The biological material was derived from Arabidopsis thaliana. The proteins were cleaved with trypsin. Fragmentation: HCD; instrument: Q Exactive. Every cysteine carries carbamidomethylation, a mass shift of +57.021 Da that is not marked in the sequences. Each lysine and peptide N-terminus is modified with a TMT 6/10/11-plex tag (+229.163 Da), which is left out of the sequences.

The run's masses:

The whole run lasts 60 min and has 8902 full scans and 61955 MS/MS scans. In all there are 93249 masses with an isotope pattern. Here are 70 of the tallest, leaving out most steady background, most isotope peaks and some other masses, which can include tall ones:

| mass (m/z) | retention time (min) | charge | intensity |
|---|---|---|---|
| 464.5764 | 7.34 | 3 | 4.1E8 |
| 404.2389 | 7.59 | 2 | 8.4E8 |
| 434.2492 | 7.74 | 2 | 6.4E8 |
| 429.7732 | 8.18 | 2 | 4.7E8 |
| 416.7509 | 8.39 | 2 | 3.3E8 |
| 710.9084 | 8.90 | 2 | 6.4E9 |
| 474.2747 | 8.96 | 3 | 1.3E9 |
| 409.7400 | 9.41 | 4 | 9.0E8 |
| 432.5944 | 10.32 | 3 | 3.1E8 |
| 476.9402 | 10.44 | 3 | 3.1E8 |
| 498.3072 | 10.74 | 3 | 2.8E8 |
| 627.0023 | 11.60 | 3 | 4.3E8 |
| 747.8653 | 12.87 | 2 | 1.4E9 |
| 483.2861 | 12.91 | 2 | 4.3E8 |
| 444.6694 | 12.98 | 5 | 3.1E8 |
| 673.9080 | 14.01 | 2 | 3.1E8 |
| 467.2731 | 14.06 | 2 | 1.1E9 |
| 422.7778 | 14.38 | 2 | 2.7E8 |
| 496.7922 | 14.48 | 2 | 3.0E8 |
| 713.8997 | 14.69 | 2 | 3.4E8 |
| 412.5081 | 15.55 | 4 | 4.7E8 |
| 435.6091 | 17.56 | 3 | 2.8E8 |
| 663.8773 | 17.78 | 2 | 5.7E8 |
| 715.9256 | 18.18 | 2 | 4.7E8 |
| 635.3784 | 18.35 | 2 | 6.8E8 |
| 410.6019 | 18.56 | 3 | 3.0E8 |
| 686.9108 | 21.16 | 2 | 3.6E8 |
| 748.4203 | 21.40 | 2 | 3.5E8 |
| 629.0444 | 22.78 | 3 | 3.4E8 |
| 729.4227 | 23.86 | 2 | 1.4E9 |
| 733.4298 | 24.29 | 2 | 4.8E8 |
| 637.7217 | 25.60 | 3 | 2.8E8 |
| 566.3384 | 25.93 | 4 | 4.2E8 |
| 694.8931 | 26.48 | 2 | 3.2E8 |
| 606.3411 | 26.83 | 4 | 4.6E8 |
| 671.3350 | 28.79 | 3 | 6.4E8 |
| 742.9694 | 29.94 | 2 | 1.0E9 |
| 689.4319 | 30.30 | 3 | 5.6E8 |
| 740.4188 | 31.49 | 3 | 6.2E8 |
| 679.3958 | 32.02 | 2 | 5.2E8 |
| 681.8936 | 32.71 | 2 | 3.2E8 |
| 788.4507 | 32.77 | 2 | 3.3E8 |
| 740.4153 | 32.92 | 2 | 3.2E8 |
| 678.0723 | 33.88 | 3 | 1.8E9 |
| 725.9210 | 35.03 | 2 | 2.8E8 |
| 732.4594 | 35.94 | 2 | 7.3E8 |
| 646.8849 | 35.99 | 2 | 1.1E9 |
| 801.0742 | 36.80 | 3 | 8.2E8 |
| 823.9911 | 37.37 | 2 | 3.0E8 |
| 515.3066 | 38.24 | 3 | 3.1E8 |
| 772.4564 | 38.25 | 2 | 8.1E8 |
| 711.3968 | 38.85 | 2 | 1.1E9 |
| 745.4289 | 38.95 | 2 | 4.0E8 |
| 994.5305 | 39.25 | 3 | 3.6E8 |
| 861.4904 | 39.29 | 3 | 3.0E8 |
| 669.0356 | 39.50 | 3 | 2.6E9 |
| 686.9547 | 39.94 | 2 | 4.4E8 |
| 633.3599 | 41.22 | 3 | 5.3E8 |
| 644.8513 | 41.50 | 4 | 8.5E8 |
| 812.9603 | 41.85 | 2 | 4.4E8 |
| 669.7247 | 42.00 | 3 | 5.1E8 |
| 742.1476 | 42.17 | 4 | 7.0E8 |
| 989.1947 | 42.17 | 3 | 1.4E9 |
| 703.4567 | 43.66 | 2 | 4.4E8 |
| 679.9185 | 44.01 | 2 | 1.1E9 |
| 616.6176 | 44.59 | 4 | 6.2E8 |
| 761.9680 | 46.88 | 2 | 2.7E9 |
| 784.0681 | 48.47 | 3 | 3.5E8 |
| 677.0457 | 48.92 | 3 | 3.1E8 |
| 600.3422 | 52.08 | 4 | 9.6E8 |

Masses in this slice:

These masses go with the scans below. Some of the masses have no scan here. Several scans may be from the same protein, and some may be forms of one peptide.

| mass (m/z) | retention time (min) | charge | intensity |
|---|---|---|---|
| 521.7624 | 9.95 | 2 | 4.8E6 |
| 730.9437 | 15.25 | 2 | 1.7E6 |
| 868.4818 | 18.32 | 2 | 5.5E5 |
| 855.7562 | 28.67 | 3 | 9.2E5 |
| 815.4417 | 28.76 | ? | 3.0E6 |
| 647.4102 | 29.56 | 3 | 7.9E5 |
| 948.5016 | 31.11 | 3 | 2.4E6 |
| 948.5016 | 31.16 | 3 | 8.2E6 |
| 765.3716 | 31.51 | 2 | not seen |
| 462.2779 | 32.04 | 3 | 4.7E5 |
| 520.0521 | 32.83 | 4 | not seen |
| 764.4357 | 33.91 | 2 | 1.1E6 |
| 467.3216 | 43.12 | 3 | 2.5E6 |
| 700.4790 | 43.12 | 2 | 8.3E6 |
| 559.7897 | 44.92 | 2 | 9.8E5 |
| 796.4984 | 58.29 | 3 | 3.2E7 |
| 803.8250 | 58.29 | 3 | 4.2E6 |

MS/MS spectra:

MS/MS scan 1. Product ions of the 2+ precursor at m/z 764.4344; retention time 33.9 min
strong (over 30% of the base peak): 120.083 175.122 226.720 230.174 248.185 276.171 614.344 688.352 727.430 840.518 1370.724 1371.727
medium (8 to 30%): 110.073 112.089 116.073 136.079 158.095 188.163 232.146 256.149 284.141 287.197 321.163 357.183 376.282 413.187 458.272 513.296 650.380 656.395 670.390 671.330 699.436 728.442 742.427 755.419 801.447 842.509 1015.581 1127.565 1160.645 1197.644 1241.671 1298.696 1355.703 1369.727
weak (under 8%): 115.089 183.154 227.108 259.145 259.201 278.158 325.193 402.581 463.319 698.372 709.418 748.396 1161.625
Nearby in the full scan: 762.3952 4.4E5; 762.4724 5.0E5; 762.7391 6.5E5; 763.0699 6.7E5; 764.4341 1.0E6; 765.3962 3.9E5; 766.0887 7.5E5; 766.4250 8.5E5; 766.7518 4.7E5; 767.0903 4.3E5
Likeliest peptide: GPETLIPWETR (99%)
Protein: Probably inactive leucine-rich repeat receptor-like protein kinase IMK2 (IMK2, Q9SCT4)
Peak assignments:
175.122 y_1
276.171 y_2
688.352 y_5
801.447 y_6
1015.581 y_8
1241.671 y_10
287.197 b_1
513.296 b_3
614.344 b_4
727.430 b_5
840.518 b_6
158.095 y_1-NH3
259.145 y_2-NH3
671.330 y_5-NH3
709.418 b_5-H2O
259.201 a_1
699.436 a_5
755.419 precursor-H2O^2
413.187 int. PWE
112.089 Imm-R-NH3
230.174 whole tag
728.442 b_5 13C

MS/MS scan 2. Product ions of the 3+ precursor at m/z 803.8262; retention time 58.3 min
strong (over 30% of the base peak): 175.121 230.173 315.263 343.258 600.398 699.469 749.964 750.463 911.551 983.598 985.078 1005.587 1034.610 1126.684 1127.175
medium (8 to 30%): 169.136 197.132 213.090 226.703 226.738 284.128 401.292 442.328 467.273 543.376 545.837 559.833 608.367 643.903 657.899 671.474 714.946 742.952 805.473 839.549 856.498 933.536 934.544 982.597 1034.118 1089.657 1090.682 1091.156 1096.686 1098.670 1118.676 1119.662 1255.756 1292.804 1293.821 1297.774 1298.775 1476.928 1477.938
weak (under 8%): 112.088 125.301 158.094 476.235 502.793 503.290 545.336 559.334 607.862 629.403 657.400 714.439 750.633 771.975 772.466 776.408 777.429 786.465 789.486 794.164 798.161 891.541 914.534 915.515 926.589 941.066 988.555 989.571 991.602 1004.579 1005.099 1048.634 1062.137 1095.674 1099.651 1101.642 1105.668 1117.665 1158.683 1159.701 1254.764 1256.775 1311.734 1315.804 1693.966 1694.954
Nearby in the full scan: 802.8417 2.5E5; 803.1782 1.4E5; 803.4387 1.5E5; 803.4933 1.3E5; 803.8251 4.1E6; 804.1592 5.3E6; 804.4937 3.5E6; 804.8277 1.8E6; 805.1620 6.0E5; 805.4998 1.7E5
Likeliest peptide: unidentified

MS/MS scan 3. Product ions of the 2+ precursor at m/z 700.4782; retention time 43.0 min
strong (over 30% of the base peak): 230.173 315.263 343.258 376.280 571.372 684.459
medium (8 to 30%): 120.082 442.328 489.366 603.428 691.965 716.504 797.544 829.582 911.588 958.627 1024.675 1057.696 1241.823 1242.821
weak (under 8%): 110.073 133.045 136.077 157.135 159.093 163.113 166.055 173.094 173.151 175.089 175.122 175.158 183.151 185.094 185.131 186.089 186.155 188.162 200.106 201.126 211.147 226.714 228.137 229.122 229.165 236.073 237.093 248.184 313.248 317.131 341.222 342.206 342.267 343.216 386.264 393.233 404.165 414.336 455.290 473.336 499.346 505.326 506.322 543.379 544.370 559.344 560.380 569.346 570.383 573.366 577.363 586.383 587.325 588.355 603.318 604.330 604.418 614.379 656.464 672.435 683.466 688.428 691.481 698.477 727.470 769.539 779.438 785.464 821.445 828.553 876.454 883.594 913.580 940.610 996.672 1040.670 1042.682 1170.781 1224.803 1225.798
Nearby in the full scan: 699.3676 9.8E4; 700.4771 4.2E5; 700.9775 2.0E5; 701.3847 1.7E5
Likeliest peptide: IVEILNLK (95%)
Protein: Histidine--tRNA ligase, cytoplasmic (At3g02760, F4IYF8)
Peak assignments:
376.280 y_1
489.366 y_2
829.582 y_5
958.627 y_6
1057.696 y_7
343.258 b_1
442.328 b_2
571.372 b_3
684.459 b_4
797.544 b_5
911.588 b_6
1024.675 b_7
586.383 y_3-NH3
698.477 y_4-H2O
940.610 y_6-H2O
1040.670 y_7-NH3
315.263 a_1
414.336 a_2
543.379 a_3
656.464 a_4
769.539 a_5
883.594 a_6
996.672 a_7
691.965 precursor-NH3^2
201.126 int. VE-CO
228.137 int. LN
229.122 int. VE
341.222 int. ILN
342.206 int. VEI
455.290 int. VEIL
230.173 whole tag

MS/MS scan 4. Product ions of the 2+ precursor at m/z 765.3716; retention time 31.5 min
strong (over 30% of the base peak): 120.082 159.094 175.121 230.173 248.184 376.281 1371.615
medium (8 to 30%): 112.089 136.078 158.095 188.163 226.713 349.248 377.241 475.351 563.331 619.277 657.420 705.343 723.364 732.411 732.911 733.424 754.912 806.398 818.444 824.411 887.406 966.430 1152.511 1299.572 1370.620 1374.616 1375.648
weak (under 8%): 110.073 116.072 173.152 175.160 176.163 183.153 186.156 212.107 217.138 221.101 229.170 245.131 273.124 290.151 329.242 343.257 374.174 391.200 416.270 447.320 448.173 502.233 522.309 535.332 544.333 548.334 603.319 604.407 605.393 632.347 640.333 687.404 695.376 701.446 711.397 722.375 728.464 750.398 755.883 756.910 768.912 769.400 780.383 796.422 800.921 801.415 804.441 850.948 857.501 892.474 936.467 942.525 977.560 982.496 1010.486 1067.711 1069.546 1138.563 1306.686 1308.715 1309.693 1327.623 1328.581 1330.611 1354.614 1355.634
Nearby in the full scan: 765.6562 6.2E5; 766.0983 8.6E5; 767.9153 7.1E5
Likeliest peptide: FWCTWQTDR selected as M+1 (99%)
Protein: Oil body-associated protein 2A (OBAP2A, Q941A4)
Peak assignments:
175.121 y_1
290.151 y_2
391.200 y_3
705.343 y_5
806.398 y_6
966.430 y_7
1152.511 y_8
377.241 b_1
563.331 b_2
723.364 b_3
824.411 b_4
1010.486 b_5
1138.563 b_6
1354.614 b_8
158.095 y_1-NH3
273.124 y_2-NH3
374.174 y_3-NH3
502.233 y_4-NH3
349.248 a_1
535.332 a_2
695.376 a_3
796.422 a_4
982.496 a_5
755.883 precursor-H2O^2
448.173 int. WCT
112.089 Imm-R-NH3
120.082 Imm-F
159.094 Imm-W
230.173 whole tag
1355.634 b_8 13C

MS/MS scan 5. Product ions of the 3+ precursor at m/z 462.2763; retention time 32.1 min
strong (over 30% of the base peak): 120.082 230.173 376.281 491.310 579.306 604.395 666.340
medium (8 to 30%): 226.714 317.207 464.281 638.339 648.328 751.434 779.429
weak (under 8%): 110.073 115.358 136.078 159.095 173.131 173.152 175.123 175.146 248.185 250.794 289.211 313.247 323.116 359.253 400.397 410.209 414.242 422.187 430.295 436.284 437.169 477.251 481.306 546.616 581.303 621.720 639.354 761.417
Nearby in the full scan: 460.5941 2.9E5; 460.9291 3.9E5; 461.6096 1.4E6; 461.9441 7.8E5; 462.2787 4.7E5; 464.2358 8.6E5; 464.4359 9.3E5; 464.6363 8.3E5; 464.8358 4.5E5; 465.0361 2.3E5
Likeliest peptide: SFDSLLDK selected as M+2 (99%)
Protein: Histidine--tRNA ligase, cytoplasmic (At3g02760, F4IYF8)
Peak assignments:
376.281 y_1
491.310 y_2
604.395 y_3
317.207 b_1
464.281 b_2
579.306 b_3
666.340 b_4
779.429 b_5
648.328 b_4-H2O
761.417 b_5-H2O
289.211 a_1
436.284 a_2
638.339 a_4
751.434 a_5
120.082 Imm-F
230.173 whole tag

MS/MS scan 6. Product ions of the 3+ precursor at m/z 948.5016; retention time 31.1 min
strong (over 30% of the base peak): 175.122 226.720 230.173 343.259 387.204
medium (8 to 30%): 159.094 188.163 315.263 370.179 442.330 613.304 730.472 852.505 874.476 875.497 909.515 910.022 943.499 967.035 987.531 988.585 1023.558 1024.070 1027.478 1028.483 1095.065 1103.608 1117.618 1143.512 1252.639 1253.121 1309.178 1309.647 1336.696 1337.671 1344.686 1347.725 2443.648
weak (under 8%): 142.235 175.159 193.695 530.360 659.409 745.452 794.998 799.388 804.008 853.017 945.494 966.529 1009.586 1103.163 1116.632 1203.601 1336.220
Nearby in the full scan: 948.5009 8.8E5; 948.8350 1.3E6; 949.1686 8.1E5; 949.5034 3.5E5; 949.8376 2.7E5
Likeliest peptide: IVSESEILKEDDNNWPEPDR (99%)
Protein: Protein mago nashi homolog (MAGO, O23676)
Peak assignments:
175.122 y_1
387.204 y_3
613.304 y_5
799.388 y_6
1027.478 y_8
343.259 b_1
442.330 b_2
874.476 b_6
370.179 y_3-NH3
315.263 a_1
159.094 Imm-W
230.173 whole tag

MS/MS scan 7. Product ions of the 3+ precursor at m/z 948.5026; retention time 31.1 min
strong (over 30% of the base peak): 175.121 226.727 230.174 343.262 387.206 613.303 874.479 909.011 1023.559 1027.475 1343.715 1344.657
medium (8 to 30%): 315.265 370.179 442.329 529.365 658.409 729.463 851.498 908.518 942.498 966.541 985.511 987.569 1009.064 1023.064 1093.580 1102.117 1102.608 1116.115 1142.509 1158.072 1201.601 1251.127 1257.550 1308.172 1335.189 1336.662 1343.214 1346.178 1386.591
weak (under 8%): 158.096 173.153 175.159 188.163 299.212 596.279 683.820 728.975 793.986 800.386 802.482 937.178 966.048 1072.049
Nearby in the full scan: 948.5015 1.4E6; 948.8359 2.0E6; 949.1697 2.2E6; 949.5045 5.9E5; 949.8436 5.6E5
Same precursor as scan 6 and at about the same time. Recurring here: scan 6's b_1, b_2, b_6, y_1, y_3, y_5 and y_8.
Likeliest peptide: IVSESEILKEDDNNWPEPDR (99%)
Protein: Protein mago nashi homolog (MAGO, O23676)
Peak assignments:
175.121 y_1
387.206 y_3
613.303 y_5
1027.475 y_8
1142.509 y_9
1257.550 y_10
1386.591 y_11
985.511 y_14^2
1158.072 y_17^2
1201.601 y_18^2
1251.127 y_19^2
343.262 b_1
442.329 b_2
529.365 b_3
658.409 b_4
874.479 b_6
987.569 b_7
729.463 b_9^2
793.986 b_10^2
851.498 b_11^2
909.011 b_12^2
966.048 b_13^2
1023.064 b_14^2
1116.115 b_15^2
1335.189 b_19^2
158.096 y_1-NH3
370.179 y_3-NH3
596.279 y_5-NH3
315.265 a_1
942.498 precursor-H2O^3
230.174 whole tag
966.541 b_13^2 13C
1023.559 b_14^2 13C

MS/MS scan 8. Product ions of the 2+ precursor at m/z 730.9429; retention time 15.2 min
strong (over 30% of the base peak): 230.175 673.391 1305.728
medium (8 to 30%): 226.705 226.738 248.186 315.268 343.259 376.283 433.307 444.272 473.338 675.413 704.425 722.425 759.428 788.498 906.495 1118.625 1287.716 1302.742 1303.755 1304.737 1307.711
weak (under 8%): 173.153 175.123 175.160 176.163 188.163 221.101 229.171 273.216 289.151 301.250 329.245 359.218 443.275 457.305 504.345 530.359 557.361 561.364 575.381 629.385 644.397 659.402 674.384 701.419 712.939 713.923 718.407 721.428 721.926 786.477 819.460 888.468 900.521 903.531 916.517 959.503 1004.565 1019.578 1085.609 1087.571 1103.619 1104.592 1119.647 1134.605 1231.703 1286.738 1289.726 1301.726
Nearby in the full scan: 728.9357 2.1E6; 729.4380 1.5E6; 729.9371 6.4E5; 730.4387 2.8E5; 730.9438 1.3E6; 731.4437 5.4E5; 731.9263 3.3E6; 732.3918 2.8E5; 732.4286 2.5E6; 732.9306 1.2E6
Likeliest peptide: INTDLNQGK (99%)
Protein: Mitogen-activated protein kinase kinase 4 (MKK4, O80397)
Peak assignments:
376.283 y_1
433.307 y_2
561.364 y_3
675.413 y_4
788.498 y_5
903.531 y_6
1004.565 y_7
1118.625 y_8
343.259 b_1
457.305 b_2
673.391 b_4
786.477 b_5
900.521 b_6
1085.609 b_8
443.275 y_6-H2O^2
315.268 a_1
530.359 a_3
721.926 precursor-H2O^2
722.425 precursor-NH3^2
230.175 whole tag
674.384 b_4 13C
1119.647 y_8 13C
Further peaks fit a co-eluting peptide: VDISDEAQK/2 at m/z 731.93, with b_2 444.272, y_2 504.345, b_3 557.361, y_3 575.381, b_4 644.397, y_4 704.425, b_5 759.428, y_5 819.460, b_6 888.468, y_6 906.495, b_7 959.503, y_7 1019.578, b_8 1087.571, y_8 1134.605

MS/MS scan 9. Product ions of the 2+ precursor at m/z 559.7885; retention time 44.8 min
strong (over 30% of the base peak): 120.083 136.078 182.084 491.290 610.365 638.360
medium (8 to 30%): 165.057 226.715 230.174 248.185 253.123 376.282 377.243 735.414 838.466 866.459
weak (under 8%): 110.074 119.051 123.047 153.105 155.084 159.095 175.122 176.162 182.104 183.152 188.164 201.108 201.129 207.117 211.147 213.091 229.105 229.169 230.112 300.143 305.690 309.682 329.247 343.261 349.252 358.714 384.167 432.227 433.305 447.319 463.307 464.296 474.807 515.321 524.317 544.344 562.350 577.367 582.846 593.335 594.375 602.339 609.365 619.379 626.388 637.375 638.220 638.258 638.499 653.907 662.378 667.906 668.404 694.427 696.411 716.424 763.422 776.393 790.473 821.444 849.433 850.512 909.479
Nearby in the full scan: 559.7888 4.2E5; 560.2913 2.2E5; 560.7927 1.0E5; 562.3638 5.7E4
Likeliest peptide: FNFPMAY (99%)
Protein: Endoglucanase 25 (KOR, Q38890)
Peak assignments:
182.084 y_1
253.123 y_2
384.167 y_3
377.243 b_1
491.290 b_2
638.360 b_3
735.414 b_4
866.459 b_5
849.433 b_5-NH3
349.252 a_1
610.365 a_3
838.466 a_5
201.108 int. PM-CO
229.105 int. PM
300.143 int. PMA
120.083 Imm-F
136.078 Imm-Y
230.174 whole tag
230.112 int. PM 13C

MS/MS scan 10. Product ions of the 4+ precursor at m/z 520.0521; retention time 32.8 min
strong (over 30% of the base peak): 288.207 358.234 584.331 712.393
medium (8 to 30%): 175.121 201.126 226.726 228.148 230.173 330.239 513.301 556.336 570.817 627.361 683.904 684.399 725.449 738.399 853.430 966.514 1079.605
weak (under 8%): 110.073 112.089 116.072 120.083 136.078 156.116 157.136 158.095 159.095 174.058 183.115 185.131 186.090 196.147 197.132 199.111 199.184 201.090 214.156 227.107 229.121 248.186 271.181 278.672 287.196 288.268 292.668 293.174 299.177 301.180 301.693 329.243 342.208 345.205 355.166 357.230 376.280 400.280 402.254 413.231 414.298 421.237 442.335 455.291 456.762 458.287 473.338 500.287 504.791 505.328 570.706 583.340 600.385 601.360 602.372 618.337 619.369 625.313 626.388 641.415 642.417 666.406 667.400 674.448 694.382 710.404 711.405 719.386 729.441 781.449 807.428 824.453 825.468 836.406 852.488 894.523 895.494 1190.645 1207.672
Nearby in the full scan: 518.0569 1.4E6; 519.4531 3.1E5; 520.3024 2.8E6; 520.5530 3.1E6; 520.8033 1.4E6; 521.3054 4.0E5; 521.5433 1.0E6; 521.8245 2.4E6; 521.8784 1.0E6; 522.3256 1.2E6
Likeliest peptide: unknown

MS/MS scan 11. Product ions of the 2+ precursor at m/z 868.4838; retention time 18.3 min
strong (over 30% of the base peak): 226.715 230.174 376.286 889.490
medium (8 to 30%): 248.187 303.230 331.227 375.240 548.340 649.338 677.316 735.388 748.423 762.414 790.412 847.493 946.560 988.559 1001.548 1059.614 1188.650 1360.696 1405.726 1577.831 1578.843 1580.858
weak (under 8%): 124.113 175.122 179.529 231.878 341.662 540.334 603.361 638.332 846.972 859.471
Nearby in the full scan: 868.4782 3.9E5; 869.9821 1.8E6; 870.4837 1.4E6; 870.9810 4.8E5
Likeliest peptide: TGCEIVVAEGDK (99%)
Protein: Cell division protein FtsY homolog, chloroplastic (CPFTSY, O80842)
Peak assignments:
376.286 y_1
548.340 y_3
748.423 y_5
847.493 y_6
946.560 y_7
1405.726 y_11
331.227 b_1
677.316 b_4
790.412 b_5
889.490 b_6
988.559 b_7
1059.614 b_8
1188.650 b_9
1360.696 b_11
303.230 a_1
649.338 a_4
762.414 a_5
859.471 precursor-H2O^2
230.174 whole tag

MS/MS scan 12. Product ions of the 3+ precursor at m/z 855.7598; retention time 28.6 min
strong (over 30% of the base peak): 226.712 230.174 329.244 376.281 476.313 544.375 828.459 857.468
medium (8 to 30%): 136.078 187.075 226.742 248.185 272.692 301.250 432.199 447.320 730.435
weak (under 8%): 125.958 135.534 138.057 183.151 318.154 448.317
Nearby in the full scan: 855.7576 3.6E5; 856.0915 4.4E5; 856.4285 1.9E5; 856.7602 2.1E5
Likeliest peptide: no peptide assigned

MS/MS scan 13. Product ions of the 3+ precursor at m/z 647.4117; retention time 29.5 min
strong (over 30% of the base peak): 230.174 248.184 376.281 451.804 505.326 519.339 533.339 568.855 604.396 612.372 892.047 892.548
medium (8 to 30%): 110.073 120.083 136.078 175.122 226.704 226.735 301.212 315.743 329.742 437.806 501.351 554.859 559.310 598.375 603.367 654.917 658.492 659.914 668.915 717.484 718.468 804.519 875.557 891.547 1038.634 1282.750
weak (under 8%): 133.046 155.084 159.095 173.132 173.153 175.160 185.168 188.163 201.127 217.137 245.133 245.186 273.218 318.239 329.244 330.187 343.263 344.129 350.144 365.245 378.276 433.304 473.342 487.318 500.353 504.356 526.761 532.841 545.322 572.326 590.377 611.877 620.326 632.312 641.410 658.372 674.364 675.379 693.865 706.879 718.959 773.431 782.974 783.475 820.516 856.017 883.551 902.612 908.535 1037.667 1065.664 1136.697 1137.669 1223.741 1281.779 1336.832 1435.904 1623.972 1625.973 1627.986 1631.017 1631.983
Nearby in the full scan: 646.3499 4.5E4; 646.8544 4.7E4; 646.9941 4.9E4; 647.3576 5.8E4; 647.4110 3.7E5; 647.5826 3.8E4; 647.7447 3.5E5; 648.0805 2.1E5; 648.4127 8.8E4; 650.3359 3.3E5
Likeliest peptide: AKPFYASLVEK (99%)
Protein: D-aminoacyl-tRNA deacylase (AXX17_At4g21710, A0A178V4T8)
Peak assignments:
376.281 y_1
505.326 y_2
604.396 y_3
717.484 y_4
804.519 y_5
875.557 y_6
1038.634 y_7
1282.750 y_9
820.516 y_10^2
301.212 b_1
329.742 b_2^2
378.276 b_3^2
902.612 b_4
451.804 b_4^2
1065.664 b_5
533.339 b_5^2
1136.697 b_6
568.855 b_6^2
1223.741 b_7
612.372 b_7^2
1336.832 b_8
668.915 b_8^2
1435.904 b_9
782.974 b_10^2
487.318 y_2-H2O
603.367 b_7-H2O^2
659.914 b_8-H2O^2
273.218 a_1
1037.667 a_5
641.410 precursor-H2O^3
173.132 int. SL-CO
201.127 int. SL
217.137 int. PF-CO
245.133 int. PF
120.083 Imm-F
136.078 Imm-Y
230.174 whole tag
783.475 b_10^2 13C

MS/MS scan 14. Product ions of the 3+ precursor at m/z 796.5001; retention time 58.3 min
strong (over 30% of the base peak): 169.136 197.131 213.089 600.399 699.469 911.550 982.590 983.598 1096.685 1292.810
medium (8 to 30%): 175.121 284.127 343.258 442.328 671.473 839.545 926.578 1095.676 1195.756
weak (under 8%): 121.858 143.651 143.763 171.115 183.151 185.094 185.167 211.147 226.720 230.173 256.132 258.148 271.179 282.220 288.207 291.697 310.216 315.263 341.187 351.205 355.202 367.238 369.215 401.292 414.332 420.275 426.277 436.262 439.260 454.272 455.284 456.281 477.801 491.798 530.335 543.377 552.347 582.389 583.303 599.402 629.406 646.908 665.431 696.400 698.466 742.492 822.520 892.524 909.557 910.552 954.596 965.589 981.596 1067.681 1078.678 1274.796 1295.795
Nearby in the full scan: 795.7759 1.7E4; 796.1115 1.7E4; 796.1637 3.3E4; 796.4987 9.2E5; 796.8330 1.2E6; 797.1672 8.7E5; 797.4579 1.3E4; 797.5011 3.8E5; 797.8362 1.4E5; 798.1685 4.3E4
Likeliest peptide: IVTGVPDAIPVIGSPLVELLR (99%)
Protein: Cytochrome b6 (petB, P56773)
Peak assignments:
175.121 y_1
288.207 y_2
401.292 y_3
530.335 y_4
629.406 y_5
742.492 y_6
839.545 y_7
420.275 y_7^2
926.578 y_8
983.598 y_9
1096.685 y_10
1195.756 y_11
1292.810 y_12
646.908 y_12^2
343.258 b_1
442.328 b_2
543.377 b_3
600.399 b_4
699.469 b_5
911.550 b_7
982.590 b_8
1095.676 b_9
271.179 y_2-NH3
822.520 y_7-NH3
909.557 y_8-NH3
455.284 y_8-NH3^2
965.589 y_9-H2O
1078.678 y_10-H2O
1274.796 y_12-H2O
582.389 b_4-H2O
315.263 a_1
414.332 a_2
671.473 a_5
954.596 a_8
1067.681 a_9
169.136 int. VP-CO
171.115 int. IG
183.151 int. IP-CO
185.094 int. SP
197.131 int. VP
211.147 int. IP
213.089 int. PD
258.148 int. VTG
284.127 int. PDA
310.216 int. IPV
355.202 int. TGVP
367.238 int. PVIG
439.260 int. PLVE
454.272 int. PVIGS
552.347 int. PLVEL
665.431 int. PLVELL
230.173 whole tag

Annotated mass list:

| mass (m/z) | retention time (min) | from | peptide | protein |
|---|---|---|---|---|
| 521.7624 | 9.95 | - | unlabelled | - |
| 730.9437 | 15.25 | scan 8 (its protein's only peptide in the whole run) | INTDLNQGK | MKK4 (rests on one peptide) |
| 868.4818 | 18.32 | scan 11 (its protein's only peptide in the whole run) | TGCEIVVAEGDK | CPFTSY (rests on one peptide) |
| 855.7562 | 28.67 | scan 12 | unlabelled | - |
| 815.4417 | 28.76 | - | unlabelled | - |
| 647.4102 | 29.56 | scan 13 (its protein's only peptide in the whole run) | AKPFYASLVEK | D-aminoacyl-tRNA deacylase (A0A178V4T8) (rests on one peptide) |
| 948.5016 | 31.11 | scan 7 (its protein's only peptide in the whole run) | IVSESEILKEDDNNWPEPDR | MAGO (rests on one peptide) |
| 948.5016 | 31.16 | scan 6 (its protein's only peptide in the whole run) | IVSESEILKEDDNNWPEPDR | MAGO (rests on one peptide) |
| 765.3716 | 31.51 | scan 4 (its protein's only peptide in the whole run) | FWCTWQTDR selected as M+1 | OBAP2A (rests on one peptide) |
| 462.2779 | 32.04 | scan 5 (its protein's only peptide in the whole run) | SFDSLLDK selected as M+2 | At3g02760 (rests on one peptide) |
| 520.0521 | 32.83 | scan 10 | unlabelled | - |
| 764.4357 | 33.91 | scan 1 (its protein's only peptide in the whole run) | GPETLIPWETR | IMK2 (rests on one peptide) |
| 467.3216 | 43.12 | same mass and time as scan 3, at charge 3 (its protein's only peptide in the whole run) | IVEILNLK | At3g02760 (rests on one peptide) |
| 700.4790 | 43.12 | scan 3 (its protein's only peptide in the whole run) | IVEILNLK | At3g02760 (rests on one peptide) |
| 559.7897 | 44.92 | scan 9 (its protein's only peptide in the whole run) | FNFPMAY | KOR (rests on one peptide) |
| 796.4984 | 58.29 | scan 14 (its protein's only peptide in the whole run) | IVTGVPDAIPVIGSPLVELLR | petB (rests on one peptide) |
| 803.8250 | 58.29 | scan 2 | unlabelled | - |

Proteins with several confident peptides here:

- Scans 3 and 5: 2 peptides of Histidine--tRNA ligase, cytoplasmic (At3g02760, F4IYF8). These scans cover residues 98-105 and 425-432 of its 883 residues.